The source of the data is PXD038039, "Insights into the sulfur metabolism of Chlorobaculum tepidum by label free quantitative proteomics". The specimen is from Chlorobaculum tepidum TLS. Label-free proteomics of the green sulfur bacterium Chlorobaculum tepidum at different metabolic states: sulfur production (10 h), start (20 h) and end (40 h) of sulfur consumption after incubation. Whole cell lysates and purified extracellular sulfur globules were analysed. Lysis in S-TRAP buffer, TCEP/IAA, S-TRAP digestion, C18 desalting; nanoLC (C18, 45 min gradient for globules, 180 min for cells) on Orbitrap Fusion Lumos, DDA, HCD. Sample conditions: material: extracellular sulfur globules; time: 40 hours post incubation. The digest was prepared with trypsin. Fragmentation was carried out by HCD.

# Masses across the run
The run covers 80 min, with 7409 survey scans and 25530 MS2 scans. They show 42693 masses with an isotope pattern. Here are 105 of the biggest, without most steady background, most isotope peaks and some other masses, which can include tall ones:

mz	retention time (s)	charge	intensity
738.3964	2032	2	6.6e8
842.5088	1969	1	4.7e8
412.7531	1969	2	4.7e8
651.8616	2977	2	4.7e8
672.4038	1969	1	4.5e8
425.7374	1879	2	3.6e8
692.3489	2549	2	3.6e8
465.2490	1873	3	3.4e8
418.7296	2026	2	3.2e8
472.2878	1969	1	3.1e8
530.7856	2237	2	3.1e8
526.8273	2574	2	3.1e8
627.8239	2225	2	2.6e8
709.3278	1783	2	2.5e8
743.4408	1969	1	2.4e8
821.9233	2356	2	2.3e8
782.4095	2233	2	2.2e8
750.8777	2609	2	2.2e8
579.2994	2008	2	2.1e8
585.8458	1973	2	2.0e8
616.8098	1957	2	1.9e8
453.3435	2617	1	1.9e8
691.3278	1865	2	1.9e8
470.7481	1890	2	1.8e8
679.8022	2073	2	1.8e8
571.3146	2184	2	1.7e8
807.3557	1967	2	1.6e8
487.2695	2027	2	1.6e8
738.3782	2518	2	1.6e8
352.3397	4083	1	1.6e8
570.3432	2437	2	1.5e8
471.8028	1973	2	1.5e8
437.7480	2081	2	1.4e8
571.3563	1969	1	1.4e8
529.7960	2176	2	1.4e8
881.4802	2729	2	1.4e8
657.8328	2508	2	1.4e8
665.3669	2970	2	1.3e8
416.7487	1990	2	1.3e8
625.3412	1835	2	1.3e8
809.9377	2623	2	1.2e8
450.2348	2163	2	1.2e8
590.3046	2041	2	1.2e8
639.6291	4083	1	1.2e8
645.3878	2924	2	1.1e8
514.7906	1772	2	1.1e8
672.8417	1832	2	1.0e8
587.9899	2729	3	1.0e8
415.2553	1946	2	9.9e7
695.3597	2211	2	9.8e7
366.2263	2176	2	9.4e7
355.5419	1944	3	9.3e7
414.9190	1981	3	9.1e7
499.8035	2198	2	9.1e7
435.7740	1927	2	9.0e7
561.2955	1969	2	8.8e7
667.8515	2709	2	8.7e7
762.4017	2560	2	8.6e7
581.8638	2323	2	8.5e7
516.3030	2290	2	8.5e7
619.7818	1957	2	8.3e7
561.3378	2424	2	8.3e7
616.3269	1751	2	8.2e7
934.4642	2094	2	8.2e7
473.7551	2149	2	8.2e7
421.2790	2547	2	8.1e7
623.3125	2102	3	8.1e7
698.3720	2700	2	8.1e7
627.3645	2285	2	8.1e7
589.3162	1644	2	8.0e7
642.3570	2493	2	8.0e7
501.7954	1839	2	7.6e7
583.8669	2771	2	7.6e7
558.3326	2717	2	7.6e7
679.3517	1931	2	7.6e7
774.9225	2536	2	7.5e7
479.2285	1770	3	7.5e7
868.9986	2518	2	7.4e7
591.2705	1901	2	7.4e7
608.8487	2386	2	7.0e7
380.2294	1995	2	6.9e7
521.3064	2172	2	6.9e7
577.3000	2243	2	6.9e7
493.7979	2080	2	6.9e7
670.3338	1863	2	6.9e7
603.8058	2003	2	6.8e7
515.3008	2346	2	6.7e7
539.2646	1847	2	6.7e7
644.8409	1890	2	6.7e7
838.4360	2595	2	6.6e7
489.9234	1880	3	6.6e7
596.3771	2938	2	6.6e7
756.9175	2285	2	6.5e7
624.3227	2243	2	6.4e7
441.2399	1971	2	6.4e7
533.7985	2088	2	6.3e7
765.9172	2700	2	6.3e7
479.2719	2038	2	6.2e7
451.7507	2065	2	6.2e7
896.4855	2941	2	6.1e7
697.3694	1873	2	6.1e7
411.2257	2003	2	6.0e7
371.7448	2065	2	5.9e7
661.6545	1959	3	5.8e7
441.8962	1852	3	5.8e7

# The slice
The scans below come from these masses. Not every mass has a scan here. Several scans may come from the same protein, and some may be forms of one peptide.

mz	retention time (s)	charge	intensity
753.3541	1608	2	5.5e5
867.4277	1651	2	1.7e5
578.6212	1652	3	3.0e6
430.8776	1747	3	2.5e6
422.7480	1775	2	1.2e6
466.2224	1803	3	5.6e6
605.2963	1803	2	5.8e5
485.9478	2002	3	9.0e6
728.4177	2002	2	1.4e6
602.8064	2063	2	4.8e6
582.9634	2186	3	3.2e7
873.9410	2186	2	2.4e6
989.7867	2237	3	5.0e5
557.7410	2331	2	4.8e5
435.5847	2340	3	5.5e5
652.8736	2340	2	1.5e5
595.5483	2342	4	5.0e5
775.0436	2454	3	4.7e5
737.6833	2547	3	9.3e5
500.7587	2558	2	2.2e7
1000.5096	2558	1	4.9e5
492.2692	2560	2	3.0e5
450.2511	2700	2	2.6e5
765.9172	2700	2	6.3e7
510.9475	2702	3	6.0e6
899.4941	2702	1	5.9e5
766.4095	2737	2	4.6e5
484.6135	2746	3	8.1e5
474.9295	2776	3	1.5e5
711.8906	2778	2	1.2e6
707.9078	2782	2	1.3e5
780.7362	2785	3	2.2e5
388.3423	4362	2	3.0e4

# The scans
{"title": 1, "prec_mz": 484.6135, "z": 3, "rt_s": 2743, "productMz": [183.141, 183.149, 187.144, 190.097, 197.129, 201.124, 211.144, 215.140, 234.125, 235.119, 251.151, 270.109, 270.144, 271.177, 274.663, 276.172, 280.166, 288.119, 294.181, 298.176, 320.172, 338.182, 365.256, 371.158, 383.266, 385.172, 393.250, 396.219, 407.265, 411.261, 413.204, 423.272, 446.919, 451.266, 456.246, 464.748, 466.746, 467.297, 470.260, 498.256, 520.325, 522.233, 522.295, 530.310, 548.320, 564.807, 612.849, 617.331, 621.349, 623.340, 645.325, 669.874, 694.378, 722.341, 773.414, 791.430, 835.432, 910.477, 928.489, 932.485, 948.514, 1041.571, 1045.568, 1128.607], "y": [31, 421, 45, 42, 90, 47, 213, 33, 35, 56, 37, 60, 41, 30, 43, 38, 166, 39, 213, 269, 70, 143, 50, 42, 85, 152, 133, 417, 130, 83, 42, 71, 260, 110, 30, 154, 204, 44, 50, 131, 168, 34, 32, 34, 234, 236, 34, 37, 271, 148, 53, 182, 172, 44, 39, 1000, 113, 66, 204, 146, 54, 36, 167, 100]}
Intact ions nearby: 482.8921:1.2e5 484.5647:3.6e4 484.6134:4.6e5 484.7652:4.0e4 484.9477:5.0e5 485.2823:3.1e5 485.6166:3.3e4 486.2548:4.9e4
Proposed peptide: LPLSIHPATDLFK
Estimated confidence: high
Assigned peaks: a2 = 183.15; internal LS = 201.12; b2 = 211.14; internal HP = 235.12; internal IH = 251.15; internal ATD-H2O = 270.11; internal PAT = 270.14; y2-H2O = 276.17; internal PLS-H2O = 280.17; internal ATD = 288.12; y2 = 294.18; internal PLS = 298.18; internal SIH-H2O = 320.17; internal SIH = 338.18; a4 = 383.27; internal PATD = 385.17; b4-H2O = 393.25; y7^2 = 396.22; y3 = 407.27; b4 = 411.26; y12^3 = 446.92; internal LSIH = 451.27; y8^2 = 464.75; internal PATDL = 498.26; y4 = 522.30; internal PLSIH = 548.32; y10^2 = 564.81; y11^2 = 621.35; y5 = 623.34; internal PATDLF = 645.33; y12^2 = 669.87; y6 = 694.38; y7-H2O = 773.41; y7 = 791.43; y8-H2O = 910.48; y8 = 928.49; y9 = 1041.57; b10 = 1045.57; y10 = 1128.61

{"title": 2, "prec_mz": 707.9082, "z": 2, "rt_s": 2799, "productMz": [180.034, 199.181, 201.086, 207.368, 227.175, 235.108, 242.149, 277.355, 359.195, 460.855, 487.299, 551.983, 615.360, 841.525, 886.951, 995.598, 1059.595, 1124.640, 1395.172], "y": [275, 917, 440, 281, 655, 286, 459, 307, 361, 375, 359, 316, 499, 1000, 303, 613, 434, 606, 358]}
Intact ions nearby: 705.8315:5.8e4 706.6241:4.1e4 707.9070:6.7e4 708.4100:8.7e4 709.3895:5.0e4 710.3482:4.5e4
Proposed peptide: LIEAM[+15.9949]LLQAAGIR
Estimated confidence: fairly high
Assigned peaks: a2 = 199.18; internal EA = 201.09; b2 = 227.18; internal LQ = 242.15; y5 = 487.30; y6 = 615.36; y8 = 841.53; y10-CH4SO = 995.60; y10 = 1059.60; y11-CH4SO = 1124.64

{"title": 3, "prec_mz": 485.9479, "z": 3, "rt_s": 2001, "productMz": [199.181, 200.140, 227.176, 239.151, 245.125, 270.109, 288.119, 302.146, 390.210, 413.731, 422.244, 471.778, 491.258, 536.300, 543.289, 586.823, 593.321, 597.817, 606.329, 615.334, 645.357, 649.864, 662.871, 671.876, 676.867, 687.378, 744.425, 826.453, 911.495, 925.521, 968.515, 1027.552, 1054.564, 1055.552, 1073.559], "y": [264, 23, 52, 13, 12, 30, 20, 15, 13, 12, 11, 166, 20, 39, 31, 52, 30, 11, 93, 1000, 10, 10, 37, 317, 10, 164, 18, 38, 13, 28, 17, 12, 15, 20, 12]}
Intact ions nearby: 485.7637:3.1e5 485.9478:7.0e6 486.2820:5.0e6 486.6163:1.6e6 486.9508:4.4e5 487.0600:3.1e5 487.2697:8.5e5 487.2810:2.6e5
Proposed peptide: LLGTEVRPVTAGSR
Estimated confidence: high
Assigned peaks: a2 = 199.18; b2 = 227.18; y2-NH3 = 245.13; internal GTE-H2O = 270.11; internal GTE = 288.12; y3-NH3 = 302.15; y4 = 390.21; y8-NH3^2 = 413.73; y8^2 = 422.24; y9^2 = 471.78; y5 = 491.26; y10^2 = 536.30; y11^2 = 586.82; y12-H2O^2 = 606.33; y12^2 = 615.33; y13-H2O^2 = 662.87; y13^2 = 671.88; y7 = 687.38; y8-NH3 = 826.45; y9-NH3 = 925.52; y10-NH3 = 1054.56

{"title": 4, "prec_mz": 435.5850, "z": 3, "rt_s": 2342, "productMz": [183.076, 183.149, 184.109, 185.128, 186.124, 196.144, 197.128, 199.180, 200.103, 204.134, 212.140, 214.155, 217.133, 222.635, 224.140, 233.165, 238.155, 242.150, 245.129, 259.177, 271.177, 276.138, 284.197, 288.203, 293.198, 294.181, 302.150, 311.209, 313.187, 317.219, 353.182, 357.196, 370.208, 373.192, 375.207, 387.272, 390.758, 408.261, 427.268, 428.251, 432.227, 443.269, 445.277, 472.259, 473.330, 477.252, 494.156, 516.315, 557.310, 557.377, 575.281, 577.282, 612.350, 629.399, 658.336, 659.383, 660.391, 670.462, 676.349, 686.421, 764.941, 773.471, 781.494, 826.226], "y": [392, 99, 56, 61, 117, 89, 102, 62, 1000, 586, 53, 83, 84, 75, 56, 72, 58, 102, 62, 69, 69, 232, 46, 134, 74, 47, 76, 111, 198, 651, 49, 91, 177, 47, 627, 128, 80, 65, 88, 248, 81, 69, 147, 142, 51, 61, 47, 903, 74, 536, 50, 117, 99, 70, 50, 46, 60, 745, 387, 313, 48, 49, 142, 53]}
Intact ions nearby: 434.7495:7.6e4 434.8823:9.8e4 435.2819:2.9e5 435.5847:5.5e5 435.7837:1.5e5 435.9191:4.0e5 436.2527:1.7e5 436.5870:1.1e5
Proposed peptide: M[+15.9949]KVPFGIAQIGK
Estimated confidence: high
Assigned peaks: internal IA = 185.13; y2-H2O = 186.12; internal VP = 197.13; internal AQ = 200.10; y2 = 204.13; b2-CH4SO = 212.14; internal QI-CO = 214.16; internal PF-CO = 217.13; internal QI = 242.15; internal PF = 245.13; b2 = 276.14; internal PFG = 302.15; b3-CH4SO = 311.21; internal IAQ = 313.19; y3 = 317.22; b3-H2O = 357.20; internal GIAQ = 370.21; b3 = 375.21; b4-CH4SO = 408.26; y4-H2O = 427.27; y4-NH3 = 428.25; y4 = 445.28; b4 = 472.26; y5 = 516.32; b6-CH4SO = 612.35; y6 = 629.40; b6-H2O = 658.34; b6 = 676.35; y7 = 686.42

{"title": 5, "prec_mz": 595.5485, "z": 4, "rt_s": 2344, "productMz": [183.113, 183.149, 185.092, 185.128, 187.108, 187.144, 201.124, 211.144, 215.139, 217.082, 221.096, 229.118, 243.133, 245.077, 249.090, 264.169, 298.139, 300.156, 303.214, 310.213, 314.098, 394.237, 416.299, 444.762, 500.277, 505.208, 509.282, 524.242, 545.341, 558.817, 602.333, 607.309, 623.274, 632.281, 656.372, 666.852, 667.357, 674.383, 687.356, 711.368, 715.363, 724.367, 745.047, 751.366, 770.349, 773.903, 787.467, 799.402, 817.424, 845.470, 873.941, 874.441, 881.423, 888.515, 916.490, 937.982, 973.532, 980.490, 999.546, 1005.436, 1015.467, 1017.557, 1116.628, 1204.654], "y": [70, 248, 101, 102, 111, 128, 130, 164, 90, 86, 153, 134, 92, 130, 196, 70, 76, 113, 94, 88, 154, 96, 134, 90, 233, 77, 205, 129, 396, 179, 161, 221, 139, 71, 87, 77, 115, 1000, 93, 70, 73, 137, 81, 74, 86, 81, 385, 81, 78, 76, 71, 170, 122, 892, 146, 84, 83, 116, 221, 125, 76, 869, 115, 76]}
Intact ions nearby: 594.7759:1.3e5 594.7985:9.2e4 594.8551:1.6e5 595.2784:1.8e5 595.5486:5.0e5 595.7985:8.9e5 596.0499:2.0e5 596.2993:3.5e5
Proposed peptide: M[+15.9949]TANAKAEVDESVETIEELKR
Estimated confidence: high
Assigned peaks: b2-CH4SO = 185.09; internal SV = 187.11; internal TI-CO = 187.14; internal EV-CO = 201.12; internal TI = 215.14; internal ES = 217.08; a2 = 221.10; internal EV = 229.12; internal IE = 243.13; internal DE = 245.08; b2 = 249.09; y4-H2O^2 = 264.17; internal AEV = 300.16; y2 = 303.21; y6^2 = 394.24; y3 = 416.30; y7^2 = 444.76; y8-H2O^2 = 500.28; b5 = 505.21; y8^2 = 509.28; b10^2 = 524.24; y4 = 545.34; y9^2 = 558.82; y10^2 = 602.33; b12-H2O^2 = 623.27; b12^2 = 632.28; y5-H2O = 656.37; y11^2 = 666.85; y11^2+i = 667.36; y5 = 674.38; y18^3 = 687.36; y12-H2O^2 = 715.36; y12^2 = 724.37; y13^2 = 773.90; y6 = 787.47; y15^2 = 873.94; y7 = 888.52; y16^2 = 937.98; y8-H2O = 999.55; y8 = 1017.56; y9 = 1116.63

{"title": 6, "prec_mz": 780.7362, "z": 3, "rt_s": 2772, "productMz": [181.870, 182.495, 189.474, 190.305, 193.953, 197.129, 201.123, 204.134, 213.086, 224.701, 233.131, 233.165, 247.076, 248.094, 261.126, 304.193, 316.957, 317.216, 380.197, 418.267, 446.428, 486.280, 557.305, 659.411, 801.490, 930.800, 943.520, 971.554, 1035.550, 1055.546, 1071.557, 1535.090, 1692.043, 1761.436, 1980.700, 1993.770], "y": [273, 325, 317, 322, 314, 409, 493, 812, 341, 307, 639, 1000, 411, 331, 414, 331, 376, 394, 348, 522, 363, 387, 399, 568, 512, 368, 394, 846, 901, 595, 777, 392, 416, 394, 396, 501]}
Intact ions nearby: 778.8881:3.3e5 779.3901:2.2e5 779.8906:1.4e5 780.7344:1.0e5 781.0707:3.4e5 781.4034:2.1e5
Proposed peptide: FIQTGIAEANM[+15.9949]ISM[+15.9949]AAGLATIGK
Estimated confidence: fairly high
Assigned peaks: y4-NH3^2 = 201.12; y2 = 204.13; a2 = 233.17; y3 = 317.22; y4 = 418.27; y7 = 659.41; y9 = 801.49; y11-CH4SO = 971.55; y11 = 1035.55

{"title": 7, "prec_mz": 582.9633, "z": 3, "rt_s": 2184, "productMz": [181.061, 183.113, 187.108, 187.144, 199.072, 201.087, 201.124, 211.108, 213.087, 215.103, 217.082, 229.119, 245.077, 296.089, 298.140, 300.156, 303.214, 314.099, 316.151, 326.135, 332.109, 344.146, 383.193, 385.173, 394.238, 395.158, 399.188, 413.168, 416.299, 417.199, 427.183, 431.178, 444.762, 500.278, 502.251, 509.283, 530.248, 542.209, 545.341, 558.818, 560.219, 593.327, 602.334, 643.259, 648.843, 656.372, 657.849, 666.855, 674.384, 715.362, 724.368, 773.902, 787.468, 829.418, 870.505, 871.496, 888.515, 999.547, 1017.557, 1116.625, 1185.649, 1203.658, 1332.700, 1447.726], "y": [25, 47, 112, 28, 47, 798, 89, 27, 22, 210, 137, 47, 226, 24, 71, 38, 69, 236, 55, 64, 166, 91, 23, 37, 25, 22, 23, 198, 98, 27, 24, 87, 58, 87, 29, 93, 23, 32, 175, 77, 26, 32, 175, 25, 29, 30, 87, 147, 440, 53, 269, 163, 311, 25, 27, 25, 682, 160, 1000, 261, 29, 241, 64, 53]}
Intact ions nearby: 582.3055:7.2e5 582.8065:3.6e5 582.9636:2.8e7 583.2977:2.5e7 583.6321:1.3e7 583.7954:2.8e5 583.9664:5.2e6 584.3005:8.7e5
Relative to scan 5, the neutral mass is about 632.30 Da lighter. Shared peaks include that scan's y8, y8^2, y9, y9^2, y10^2, y11^2, y12^2 and y13^2.
Proposed peptide: AEVDESVETIEELKR
Estimated confidence: high
Assigned peaks: internal SV = 187.11; internal ES-H2O = 199.07; b2 = 201.09; internal EV-CO = 201.12; internal EV-H2O = 211.11; internal VD = 215.10; internal ES = 217.08; internal EV = 229.12; internal DE = 245.08; internal ESV-H2O = 298.14; b3 = 300.16; y2 = 303.21; internal DES-H2O = 314.10; internal ESV = 316.15; internal EVD-H2O = 326.14; internal DES = 332.11; internal EVD = 344.15; y6^2 = 394.24; y3 = 416.30; internal SVET = 417.20; internal VDES = 431.18; y7^2 = 444.76; y8-H2O^2 = 500.28; y8^2 = 509.28; y4 = 545.34; y9^2 = 558.82; y10-H2O^2 = 593.33; y10^2 = 602.33; y5-H2O = 656.37; y11-H2O^2 = 657.85; y11^2 = 666.86; y5 = 674.38; y12-H2O^2 = 715.36; y12^2 = 724.37; y13^2 = 773.90; y6 = 787.47; y14-H2O^2 = 829.42; y7-H2O = 870.51; y7-NH3 = 871.50; y7 = 888.52; y8-H2O = 999.55; y8 = 1017.56; y9 = 1116.63; y10-H2O = 1185.65; y10 = 1203.66; y11 = 1332.70; y12 = 1447.73

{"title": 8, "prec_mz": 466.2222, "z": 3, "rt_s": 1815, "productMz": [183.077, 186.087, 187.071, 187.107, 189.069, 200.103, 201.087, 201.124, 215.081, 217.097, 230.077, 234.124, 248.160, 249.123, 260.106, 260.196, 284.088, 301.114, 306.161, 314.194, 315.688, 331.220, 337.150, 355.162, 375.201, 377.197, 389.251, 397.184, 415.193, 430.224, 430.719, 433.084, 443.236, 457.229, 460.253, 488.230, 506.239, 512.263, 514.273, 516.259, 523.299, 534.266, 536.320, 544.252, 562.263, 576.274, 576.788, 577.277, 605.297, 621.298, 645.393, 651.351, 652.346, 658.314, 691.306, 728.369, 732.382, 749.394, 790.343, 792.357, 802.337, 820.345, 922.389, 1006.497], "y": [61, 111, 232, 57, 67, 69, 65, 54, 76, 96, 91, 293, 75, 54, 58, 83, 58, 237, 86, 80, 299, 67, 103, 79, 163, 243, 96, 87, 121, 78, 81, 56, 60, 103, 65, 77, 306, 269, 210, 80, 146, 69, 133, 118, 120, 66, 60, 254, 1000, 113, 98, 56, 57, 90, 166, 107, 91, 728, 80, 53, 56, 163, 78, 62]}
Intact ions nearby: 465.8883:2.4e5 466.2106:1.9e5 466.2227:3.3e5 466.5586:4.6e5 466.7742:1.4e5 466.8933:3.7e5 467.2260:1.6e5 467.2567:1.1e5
Proposed peptide: GEGESERDFTIR at M+1
Estimated confidence: high
Assigned peaks: b2 = 187.07; y3 = 389.25; y8^2 = 512.26; y4 = 536.32; y9^2 = 576.79; y10^2 = 605.30; y5 = 651.35; y8-NH3 = 1006.50

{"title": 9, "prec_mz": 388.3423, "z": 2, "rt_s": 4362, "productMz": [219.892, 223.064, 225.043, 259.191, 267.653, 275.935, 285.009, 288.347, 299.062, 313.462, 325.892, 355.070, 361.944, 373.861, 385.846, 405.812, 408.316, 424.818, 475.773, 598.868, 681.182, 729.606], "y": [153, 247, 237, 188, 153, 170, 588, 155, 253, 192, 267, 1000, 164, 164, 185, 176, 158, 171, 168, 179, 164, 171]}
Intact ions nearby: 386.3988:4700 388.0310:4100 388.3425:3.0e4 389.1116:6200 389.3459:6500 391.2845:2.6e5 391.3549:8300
Proposed peptide: not identified

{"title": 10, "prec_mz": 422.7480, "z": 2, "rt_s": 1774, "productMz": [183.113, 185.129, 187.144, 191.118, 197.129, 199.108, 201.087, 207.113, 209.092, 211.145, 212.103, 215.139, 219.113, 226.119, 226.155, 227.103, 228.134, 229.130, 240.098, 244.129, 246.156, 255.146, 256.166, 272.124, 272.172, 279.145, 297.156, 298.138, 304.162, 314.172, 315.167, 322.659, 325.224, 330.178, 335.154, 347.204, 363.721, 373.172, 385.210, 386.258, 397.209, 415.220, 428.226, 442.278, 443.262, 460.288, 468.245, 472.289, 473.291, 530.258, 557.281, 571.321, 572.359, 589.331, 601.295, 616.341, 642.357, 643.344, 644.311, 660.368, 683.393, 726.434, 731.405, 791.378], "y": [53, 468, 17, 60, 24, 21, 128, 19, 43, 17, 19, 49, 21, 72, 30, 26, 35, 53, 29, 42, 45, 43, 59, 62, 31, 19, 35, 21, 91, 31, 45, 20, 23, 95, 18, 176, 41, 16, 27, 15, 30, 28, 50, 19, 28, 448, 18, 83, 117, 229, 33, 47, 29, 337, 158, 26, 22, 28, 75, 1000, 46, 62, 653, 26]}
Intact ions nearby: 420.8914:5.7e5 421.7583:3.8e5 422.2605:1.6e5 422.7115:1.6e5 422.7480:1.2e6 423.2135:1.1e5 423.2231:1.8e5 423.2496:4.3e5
Proposed peptide: LAAEITAR
Estimated confidence: high
Assigned peaks: b2 = 185.13; internal IT-CO = 187.14; internal IT-H2O = 197.13; internal AE = 201.09; internal IT = 215.14; y2-NH3 = 229.13; y2 = 246.16; b3 = 256.17; internal AAE = 272.12; internal AEI = 314.17; y3-NH3 = 330.18; y3 = 347.20; b4 = 385.21; internal AEIT = 415.22; y4-H2O = 442.28; y4-NH3 = 443.26; y4 = 460.29; y5-H2O = 571.32; y5 = 589.33; y6-H2O = 642.36; y6-NH3 = 643.34; y6 = 660.37; y7 = 731.41

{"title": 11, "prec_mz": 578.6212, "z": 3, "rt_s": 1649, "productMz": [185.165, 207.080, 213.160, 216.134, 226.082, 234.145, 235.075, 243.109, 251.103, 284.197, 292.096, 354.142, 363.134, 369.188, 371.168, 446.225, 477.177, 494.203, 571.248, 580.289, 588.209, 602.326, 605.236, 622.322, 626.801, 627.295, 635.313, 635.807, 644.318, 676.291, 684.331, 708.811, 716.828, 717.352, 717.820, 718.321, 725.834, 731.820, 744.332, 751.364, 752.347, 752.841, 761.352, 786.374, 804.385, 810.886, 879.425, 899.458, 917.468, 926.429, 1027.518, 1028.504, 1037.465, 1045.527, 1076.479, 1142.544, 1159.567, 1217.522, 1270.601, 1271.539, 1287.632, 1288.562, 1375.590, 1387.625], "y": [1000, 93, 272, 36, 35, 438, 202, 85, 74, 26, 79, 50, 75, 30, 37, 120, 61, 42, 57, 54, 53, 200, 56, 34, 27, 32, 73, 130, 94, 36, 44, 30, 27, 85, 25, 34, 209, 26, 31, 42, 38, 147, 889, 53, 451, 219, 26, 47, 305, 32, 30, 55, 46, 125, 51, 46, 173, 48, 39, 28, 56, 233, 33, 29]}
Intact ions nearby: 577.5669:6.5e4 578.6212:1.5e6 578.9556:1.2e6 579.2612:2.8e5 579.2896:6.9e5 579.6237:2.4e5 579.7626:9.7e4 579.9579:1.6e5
Proposed peptide: LVAM[+31.9898]QNQLSDRPDSK
Estimated confidence: fairly high
Assigned peaks: a2 = 185.17; internal AM[+31.9898]-CO = 207.08; b2 = 213.16; y2-H2O = 216.13; y2 = 234.15; internal AM[+31.9898] = 235.08; internal QN = 243.11; b3 = 284.20; internal M[+31.9898]Q = 292.10; internal AM[+31.9898]Q = 363.13; internal DRP = 369.19; internal QNQ = 371.17; y4 = 446.23; internal AM[+31.9898]QN = 477.18; y10^2 = 580.29; y5 = 602.33; y11-H2O^2 = 635.31; y11^2 = 644.32; y12-H2O^2 = 716.83; y6 = 717.35; y12^2 = 725.83; y13-H2O^2 = 752.35; y13-NH3^2 = 752.84; y13^2 = 761.35; y7-H2O = 786.37; y7 = 804.39; y14^2 = 810.89; y8-H2O = 899.46; y8 = 917.47; y9-H2O = 1027.52; y9-NH3 = 1028.50; y9 = 1045.53; y10-NH3 = 1142.54; y10 = 1159.57; y11 = 1287.63

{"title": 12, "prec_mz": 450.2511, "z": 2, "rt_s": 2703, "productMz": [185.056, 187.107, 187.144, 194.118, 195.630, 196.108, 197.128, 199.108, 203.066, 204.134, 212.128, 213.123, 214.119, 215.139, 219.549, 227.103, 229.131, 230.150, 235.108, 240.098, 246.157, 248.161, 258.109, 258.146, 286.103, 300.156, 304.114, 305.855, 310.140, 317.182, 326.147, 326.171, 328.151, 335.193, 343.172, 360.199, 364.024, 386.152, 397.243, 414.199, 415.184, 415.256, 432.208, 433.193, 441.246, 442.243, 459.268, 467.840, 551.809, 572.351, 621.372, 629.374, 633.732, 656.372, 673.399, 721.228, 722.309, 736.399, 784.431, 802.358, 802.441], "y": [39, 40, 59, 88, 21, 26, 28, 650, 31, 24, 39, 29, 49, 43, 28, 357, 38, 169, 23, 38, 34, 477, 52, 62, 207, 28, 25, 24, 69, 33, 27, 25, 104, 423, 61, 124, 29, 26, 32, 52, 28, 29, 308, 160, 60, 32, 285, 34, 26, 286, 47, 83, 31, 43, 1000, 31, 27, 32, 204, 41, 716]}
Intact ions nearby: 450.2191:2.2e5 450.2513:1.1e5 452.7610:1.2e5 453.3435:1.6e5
Proposed peptide: PETLVNAR
Estimated confidence: high
Assigned peaks: internal TL-CO = 187.14; internal TL-H2O = 197.13; a2 = 199.11; internal VN = 214.12; internal TL = 215.14; b2 = 227.10; y2-NH3 = 229.13; y2 = 246.16; a3 = 300.16; b3-H2O = 310.14; b3 = 328.15; y3-NH3 = 343.17; y3 = 360.20; precursor-H2O^2 = 441.25; y4-NH3 = 442.24; y4 = 459.27; y5 = 572.35; y6-NH3 = 656.37; y6 = 673.40; y7-H2O = 784.43; y7 = 802.44

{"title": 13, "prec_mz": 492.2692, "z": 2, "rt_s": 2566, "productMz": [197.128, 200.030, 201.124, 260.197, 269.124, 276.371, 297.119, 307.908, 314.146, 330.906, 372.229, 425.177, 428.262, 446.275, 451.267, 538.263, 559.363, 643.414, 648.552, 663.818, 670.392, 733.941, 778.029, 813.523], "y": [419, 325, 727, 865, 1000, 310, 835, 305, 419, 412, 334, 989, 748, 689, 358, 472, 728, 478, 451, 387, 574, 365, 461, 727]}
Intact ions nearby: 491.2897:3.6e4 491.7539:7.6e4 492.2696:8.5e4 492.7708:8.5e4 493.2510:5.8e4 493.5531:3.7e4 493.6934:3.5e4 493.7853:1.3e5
Proposed peptide: [-17.0265]-QGGAQIWLK
Estimated confidence: high
Assigned peaks: y2 = 260.20; a4 = 269.12; b4 = 297.12; internal GGAQ = 314.15; b5 = 425.18; y3-H2O = 428.26; y3 = 446.28; b6 = 538.26; y4 = 559.36; y5-NH3 = 670.39

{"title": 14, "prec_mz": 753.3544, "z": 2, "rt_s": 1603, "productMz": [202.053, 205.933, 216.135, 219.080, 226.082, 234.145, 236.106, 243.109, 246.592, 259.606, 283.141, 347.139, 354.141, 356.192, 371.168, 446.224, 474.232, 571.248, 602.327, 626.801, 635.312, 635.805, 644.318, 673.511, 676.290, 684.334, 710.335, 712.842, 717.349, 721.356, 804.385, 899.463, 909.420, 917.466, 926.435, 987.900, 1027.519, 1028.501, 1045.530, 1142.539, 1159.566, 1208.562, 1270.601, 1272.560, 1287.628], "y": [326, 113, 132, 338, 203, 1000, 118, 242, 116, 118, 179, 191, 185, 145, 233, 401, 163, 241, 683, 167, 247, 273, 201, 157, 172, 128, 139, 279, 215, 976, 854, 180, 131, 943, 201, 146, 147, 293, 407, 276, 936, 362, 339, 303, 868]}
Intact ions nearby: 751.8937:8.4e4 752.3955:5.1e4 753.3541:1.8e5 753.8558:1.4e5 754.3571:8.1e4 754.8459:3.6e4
Relative to scan 11, this peptide measures about 228.15 Da lighter. Recurring here: that scan's y5, y6, y7, y8, y9, y10, y11 and y11^2.
Proposed peptide: AM[+15.9949]QNQLSDRPDSK
Estimated confidence: high
Assigned peaks: y2-H2O = 216.14; b2 = 219.08; y2 = 234.15; internal QN = 243.11; b3-CH4SO = 283.14; b3 = 347.14; internal NQL = 356.19; internal QNQ = 371.17; y4 = 446.22; y5 = 602.33; y11-H2O^2 = 635.31; y11-NH3^2 = 635.81; y11^2 = 644.32; y6 = 717.35; precursor-CH4SO^2 = 721.36; y7 = 804.39; y8-H2O = 899.46; y8 = 917.47; y9-H2O = 1027.52; y9-NH3 = 1028.50; y9 = 1045.53; y10-NH3 = 1142.54; y10 = 1159.57; b11-CH4SO = 1208.56; y11-NH3 = 1270.60; b11 = 1272.56; y11 = 1287.63

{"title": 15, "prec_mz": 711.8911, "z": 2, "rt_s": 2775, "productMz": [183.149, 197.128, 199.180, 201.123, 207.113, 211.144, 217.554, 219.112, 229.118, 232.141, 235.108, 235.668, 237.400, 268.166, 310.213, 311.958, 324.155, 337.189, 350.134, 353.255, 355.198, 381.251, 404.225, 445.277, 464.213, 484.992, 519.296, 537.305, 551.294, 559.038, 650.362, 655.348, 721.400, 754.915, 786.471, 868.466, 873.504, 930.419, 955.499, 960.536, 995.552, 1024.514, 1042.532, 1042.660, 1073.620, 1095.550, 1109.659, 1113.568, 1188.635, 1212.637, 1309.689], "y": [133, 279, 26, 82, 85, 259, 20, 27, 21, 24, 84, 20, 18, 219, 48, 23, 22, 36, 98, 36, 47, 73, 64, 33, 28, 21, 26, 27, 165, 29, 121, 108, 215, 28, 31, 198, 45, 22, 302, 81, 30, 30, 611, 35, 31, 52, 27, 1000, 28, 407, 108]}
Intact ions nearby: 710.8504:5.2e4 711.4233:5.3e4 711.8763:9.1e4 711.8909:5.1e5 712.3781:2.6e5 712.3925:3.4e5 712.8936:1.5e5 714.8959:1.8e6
Proposed peptide: IPVASSFAVFATGR
Estimated confidence: high
Assigned peaks: a2 = 183.15; internal PV = 197.13; b2 = 211.14; internal FA = 219.11; y2 = 232.14; internal PVA = 268.17; b3 = 310.21; a4 = 353.26; internal PVAS = 355.20; b4 = 381.25; y4 = 404.23; b6-H2O = 537.31; y5 = 551.29; y6 = 650.36; y13^2 = 655.35; y7 = 721.40; y8 = 868.47; y9 = 955.50; y10-H2O = 1024.51; y10 = 1042.53; y11-H2O = 1095.55; y11 = 1113.57; y12 = 1212.64; y13 = 1309.69
Probably co-isolated: YADLSSVIEQAVK [z=2] - b2 = 235.11; b3 = 350.13; y4 = 445.28; y7 = 786.47; y8 = 873.50; y9 = 960.54; y10 = 1073.62

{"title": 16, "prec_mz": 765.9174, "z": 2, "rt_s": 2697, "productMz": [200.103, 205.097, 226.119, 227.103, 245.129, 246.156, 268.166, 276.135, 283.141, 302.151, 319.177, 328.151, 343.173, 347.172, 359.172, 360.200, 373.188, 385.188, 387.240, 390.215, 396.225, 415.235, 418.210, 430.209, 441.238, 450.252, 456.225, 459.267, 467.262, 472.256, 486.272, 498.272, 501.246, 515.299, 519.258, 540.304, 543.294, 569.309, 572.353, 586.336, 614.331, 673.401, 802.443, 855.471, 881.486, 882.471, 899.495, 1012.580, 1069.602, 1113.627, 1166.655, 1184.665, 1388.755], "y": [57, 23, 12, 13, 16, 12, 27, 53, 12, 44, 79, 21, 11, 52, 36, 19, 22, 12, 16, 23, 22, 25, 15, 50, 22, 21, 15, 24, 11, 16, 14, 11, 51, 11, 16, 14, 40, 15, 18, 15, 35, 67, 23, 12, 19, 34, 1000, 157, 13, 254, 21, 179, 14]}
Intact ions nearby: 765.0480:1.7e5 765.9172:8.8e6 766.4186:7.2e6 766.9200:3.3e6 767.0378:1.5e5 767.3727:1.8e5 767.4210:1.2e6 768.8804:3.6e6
Against scan 12, this peptide measures about 631.33 Da heavier. The two peak together, so the shorter may have broken off the longer in the ion source. Shared peaks include scan 12's y2, y3, y4, y5, y6 and y7.
Proposed peptide: AAGFATLPETLVNAR
Estimated confidence: high
Assigned peaks: b3 = 200.10; internal GF = 205.10; internal PE = 227.10; y2 = 246.16; internal AGF = 276.14; a4 = 319.18; internal PET = 328.15; y3-NH3 = 343.17; b4 = 347.17; y3 = 360.20; a5 = 390.22; b5 = 418.21; internal TLPE = 441.24; y8^2 = 450.25; y4 = 459.27; b6-H2O = 501.25; b6 = 519.26; internal PETLV = 540.30; y5 = 572.35; b7-H2O = 614.33; y6 = 673.40; y7 = 802.44; y8-H2O = 881.49; y8-NH3 = 882.47; y8 = 899.50; y9 = 1012.58; y10 = 1113.63; y11-H2O = 1166.66; y11 = 1184.67; y13 = 1388.76

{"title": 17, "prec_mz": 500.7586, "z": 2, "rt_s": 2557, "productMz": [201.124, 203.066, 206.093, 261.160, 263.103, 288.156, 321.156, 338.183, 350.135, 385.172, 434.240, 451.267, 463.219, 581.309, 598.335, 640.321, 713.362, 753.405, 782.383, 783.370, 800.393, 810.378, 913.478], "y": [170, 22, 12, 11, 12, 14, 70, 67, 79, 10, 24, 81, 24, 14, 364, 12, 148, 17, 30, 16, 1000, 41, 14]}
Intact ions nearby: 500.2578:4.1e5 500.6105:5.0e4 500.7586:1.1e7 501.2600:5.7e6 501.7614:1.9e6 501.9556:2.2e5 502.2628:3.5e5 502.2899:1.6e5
Proposed peptide: SLSDFLYR
Estimated confidence: high
Assigned peaks: b2 = 201.12; internal SD = 203.07; internal FL = 261.16; internal DF = 263.10; b3 = 288.16; y2-NH3 = 321.16; y2 = 338.18; internal SDF = 350.14; b4-H2O = 385.17; y3-NH3 = 434.24; y3 = 451.27; internal LSDF = 463.22; y4-NH3 = 581.31; y4 = 598.34; y5 = 713.36; y6-H2O = 782.38; y6-NH3 = 783.37; y6 = 800.39; y7 = 913.48

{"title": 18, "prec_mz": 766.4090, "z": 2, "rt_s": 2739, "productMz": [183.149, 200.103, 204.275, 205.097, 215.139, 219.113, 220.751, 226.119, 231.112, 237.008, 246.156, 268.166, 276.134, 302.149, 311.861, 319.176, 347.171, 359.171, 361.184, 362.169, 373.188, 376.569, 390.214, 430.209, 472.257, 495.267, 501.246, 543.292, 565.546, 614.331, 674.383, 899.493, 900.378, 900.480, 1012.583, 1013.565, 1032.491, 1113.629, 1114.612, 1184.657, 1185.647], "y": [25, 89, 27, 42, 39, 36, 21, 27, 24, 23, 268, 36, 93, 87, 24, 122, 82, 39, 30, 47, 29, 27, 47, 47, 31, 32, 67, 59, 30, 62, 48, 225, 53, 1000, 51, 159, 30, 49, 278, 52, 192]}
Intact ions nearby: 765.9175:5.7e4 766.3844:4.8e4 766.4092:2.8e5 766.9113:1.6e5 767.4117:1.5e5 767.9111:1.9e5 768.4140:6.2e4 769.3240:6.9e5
Relative to scan 16, the neutral mass is about 0.98 Da heavier. The peaks in common include scan 16's b3, b4 and y2. Shifted by that mass: scan 16's y3 to 361.18, y6 to 674.38, y8 to 900.48, y9 to 1013.57, y10 to 1114.61.
Proposed peptide: AAGFATLPETLVN[+0.9840]AR
Estimated confidence: high
Assigned peaks: b3 = 200.10; internal GF = 205.10; internal TL = 215.14; internal FA = 219.11; y2 = 246.16; internal AGF = 276.13; a4 = 319.18; b4 = 347.17; y3 = 361.18; b6-H2O = 501.25; b7-H2O = 614.33; y6 = 674.38; y8 = 900.48; y9 = 1013.57; y10 = 1114.61; y11 = 1185.65

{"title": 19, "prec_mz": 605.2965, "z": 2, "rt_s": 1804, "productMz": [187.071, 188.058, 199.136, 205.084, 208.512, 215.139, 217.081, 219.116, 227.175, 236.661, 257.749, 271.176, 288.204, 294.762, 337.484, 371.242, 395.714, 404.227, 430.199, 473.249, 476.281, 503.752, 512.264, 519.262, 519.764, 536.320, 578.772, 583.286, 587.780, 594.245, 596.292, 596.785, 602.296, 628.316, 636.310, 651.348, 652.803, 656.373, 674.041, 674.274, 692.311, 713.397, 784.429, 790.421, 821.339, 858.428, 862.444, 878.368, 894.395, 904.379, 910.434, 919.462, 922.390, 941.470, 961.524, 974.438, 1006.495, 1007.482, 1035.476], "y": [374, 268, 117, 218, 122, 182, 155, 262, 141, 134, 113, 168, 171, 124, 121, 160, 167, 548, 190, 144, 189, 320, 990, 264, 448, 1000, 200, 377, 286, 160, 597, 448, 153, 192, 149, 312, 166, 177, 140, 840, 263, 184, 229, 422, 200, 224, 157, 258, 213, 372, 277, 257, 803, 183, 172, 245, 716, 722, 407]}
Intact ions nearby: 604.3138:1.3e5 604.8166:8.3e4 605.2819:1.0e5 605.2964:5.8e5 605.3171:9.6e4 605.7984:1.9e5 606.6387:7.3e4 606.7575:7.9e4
Proposed peptide: GESERDFTIR
Estimated confidence: high
Assigned peaks: b2 = 187.07; internal TI = 215.14; internal ES = 217.08; y2-NH3 = 271.18; y2 = 288.20; y3-H2O = 371.24; y6-NH3^2 = 395.71; y6^2 = 404.23; y8-NH3^2 = 503.75; y8^2 = 512.26; y4 = 536.32; precursor-H2O^2 = 596.29; precursor-NH3^2 = 596.79; y5 = 651.35; b6 = 674.27; y6-NH3 = 790.42; b7 = 821.34; a8 = 894.40; b8-H2O = 904.38; y7-NH3 = 919.46; b8 = 922.39; y8-NH3 = 1006.50; a9 = 1007.48; b9 = 1035.48

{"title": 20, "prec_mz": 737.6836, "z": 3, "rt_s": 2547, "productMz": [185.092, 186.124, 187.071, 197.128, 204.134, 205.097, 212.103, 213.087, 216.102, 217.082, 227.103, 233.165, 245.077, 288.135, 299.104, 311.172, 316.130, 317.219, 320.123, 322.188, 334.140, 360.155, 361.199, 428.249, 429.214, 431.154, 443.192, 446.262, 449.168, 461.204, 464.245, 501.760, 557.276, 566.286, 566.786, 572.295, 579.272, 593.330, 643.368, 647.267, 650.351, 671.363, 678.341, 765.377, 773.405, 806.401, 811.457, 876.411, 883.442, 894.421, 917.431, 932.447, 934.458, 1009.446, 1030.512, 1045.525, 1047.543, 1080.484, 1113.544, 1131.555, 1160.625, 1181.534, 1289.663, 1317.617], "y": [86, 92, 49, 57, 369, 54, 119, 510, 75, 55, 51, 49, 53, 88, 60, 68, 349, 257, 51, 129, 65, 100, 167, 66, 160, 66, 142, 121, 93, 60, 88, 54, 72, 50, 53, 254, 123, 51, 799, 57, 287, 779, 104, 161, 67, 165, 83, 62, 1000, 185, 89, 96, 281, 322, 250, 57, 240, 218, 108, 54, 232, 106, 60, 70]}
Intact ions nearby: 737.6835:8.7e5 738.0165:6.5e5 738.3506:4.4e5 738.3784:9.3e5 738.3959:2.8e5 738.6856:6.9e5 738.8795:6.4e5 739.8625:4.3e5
Proposed peptide: FGRPNVPDFTADEDGFEIGK
Estimated confidence: high
Assigned peaks: internal PD-CO = 185.09; y2-H2O = 186.12; internal AD = 187.07; internal VP = 197.13; y2 = 204.13; b2 = 205.10; internal PN = 212.10; internal PD = 213.09; internal DE-CO = 217.08; internal DE = 245.08; internal PNV = 311.17; y3 = 317.22; internal DGF = 320.12; internal GFE = 334.14; internal PDF = 360.16; b3 = 361.20; y4-H2O = 428.25; y4 = 446.26; internal EDGF = 449.17; internal PDFT = 461.20; b10-H2O^2 = 557.28; b10^2 = 566.29; b10^2+i = 566.79; b5 = 572.30; y5 = 593.33; a6 = 643.37; internal PDFTAD = 647.27; y6 = 650.35; b6 = 671.36; y7 = 765.38; y8-H2O = 876.41; b8 = 883.44; y8 = 894.42; y9 = 1009.45; b9 = 1030.51; y10 = 1080.48; b10-H2O = 1113.54; b10 = 1131.56; y11 = 1181.53; b12 = 1317.62
Probably co-isolated: WELLQQVDTSTR [z=2] - b2 = 316.13; b3 = 429.21; y4 = 464.25; y5 = 579.27; y6 = 678.34; y7 = 806.40; y8 = 934.46; y9 = 1047.54; y10 = 1160.63; y11 = 1289.66

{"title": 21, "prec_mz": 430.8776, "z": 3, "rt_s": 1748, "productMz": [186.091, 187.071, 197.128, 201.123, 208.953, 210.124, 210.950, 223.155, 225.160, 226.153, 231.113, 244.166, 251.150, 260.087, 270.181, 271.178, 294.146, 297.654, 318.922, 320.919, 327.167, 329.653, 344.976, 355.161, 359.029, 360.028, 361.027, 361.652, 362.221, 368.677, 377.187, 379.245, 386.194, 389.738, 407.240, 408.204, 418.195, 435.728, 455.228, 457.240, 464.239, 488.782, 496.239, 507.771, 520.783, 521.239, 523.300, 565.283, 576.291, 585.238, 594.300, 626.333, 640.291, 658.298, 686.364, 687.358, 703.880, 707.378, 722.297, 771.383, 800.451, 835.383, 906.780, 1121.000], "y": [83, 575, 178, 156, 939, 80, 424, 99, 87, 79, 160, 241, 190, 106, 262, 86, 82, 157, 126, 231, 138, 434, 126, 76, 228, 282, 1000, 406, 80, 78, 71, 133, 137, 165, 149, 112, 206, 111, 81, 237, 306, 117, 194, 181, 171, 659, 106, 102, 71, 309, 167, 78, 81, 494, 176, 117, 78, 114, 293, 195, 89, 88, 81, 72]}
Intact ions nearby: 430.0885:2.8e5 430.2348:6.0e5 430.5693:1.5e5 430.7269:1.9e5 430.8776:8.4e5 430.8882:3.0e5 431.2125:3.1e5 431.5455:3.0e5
Proposed peptide: GEIGVLHGSM[+15.9949]M[+15.9949]K
Estimated confidence: high
Assigned peaks: b2 = 187.07; y2 = 294.15; y6-CH4SO^2 = 329.65; y6^2 = 361.65; y3-CH4SO = 377.19; y7-CH4SO^2 = 386.19; y7^2 = 418.20; y9-CH4SO^2 = 464.24; y9^2 = 496.24; y5-CH4SO = 521.24; y5 = 585.24; y6-CH4SO = 658.30; y6 = 722.30; y7-CH4SO = 771.38; y7 = 835.38

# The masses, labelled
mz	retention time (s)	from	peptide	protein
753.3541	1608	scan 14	AM[+15.9949]QNQLSDRPDSK	Helicase HerA central domain-containing protein (Q8KDF6)
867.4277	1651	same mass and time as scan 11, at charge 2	LVAM[+31.9898]QNQLSDRPDSK	Helicase HerA central domain-containing protein (Q8KDF6)
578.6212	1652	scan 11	LVAM[+31.9898]QNQLSDRPDSK	Helicase HerA central domain-containing protein (Q8KDF6)
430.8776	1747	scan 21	GEIGVLHGSM[+15.9949]M[+15.9949]K	trpB-1
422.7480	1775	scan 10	LAAEITAR	Helicase HerA central domain-containing protein (Q8KDF6)
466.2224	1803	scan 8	GEGESERDFTIR at M+1	Helicase HerA central domain-containing protein (Q8KDF6)
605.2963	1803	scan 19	GESERDFTIR	Helicase HerA central domain-containing protein (Q8KDF6)
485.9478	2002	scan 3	LLGTEVRPVTAGSR	trpB-1
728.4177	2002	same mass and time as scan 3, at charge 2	LLGTEVRPVTAGSR	trpB-1
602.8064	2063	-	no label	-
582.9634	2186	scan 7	AEVDESVETIEELKR	Helicase HerA central domain-containing protein (Q8KDF6)
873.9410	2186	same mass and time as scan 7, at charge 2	AEVDESVETIEELKR	Helicase HerA central domain-containing protein (Q8KDF6)
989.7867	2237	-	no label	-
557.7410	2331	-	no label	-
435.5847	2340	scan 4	M[+15.9949]KVPFGIAQIGK	glyQS
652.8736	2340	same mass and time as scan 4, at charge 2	M[+15.9949]KVPFGIAQIGK	glyQS
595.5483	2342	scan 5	M[+15.9949]TANAKAEVDESVETIEELKR	Helicase HerA central domain-containing protein (Q8KDF6)
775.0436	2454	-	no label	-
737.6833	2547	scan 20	FGRPNVPDFTADEDGFEIGK	Transketolase, C-terminal subunit (Q8KE86)
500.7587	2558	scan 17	SLSDFLYR	Helicase HerA central domain-containing protein (Q8KDF6)
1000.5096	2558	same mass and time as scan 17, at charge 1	SLSDFLYR	Helicase HerA central domain-containing protein (Q8KDF6)
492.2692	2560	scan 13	[-17.0265]-QGGAQIWLK	trpB-1
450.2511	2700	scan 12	PETLVNAR	Helicase HerA central domain-containing protein (Q8KDF6)
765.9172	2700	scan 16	AAGFATLPETLVNAR	Helicase HerA central domain-containing protein (Q8KDF6)
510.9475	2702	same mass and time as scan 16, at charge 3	AAGFATLPETLVNAR	Helicase HerA central domain-containing protein (Q8KDF6)
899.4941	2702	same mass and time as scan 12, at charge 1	PETLVNAR	Helicase HerA central domain-containing protein (Q8KDF6)
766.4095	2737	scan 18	AAGFATLPETLVN[+0.9840]AR	Helicase HerA central domain-containing protein (Q8KDF6)
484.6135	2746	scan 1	LPLSIHPATDLFK	Helicase HerA central domain-containing protein (Q8KDF6)
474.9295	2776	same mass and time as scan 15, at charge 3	IPVASSFAVFATGR	Transketolase, C-terminal subunit (Q8KE86)
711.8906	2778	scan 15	IPVASSFAVFATGR	Transketolase, C-terminal subunit (Q8KE86)
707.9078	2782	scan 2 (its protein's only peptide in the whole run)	LIEAM[+15.9949]LLQAAGIR	Fido domain-containing protein (Q8KAL7) (rests on one peptide)
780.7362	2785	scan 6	FIQTGIAEANM[+15.9949]ISM[+15.9949]AAGLATIGK	Transketolase, C-terminal subunit (Q8KE86)
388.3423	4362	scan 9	no label	-

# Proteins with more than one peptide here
- Scans 1, 5, 7, 8, 10, 11, 12, 14, 16, 17, 18 and 19: 11 peptides of Helicase HerA central domain-containing protein (CT1094, Q8KDF6). These scans cover residues 597-626, 634-641, 645-669, 751-771 and 783-790 of its 847 residues.
- Scans 3, 13 and 21: 3 peptides of Tryptophan synthase beta chain (trpB-1, Q8KF11). These scans cover residues 76-84, 159-172 and 282-293 of its 400 residues.
- Scans 6, 15 and 20: 3 peptides of Transketolase, C-terminal subunit (CT0804, Q8KE86). These scans cover residues 63-99 and 177-196 of its 327 residues.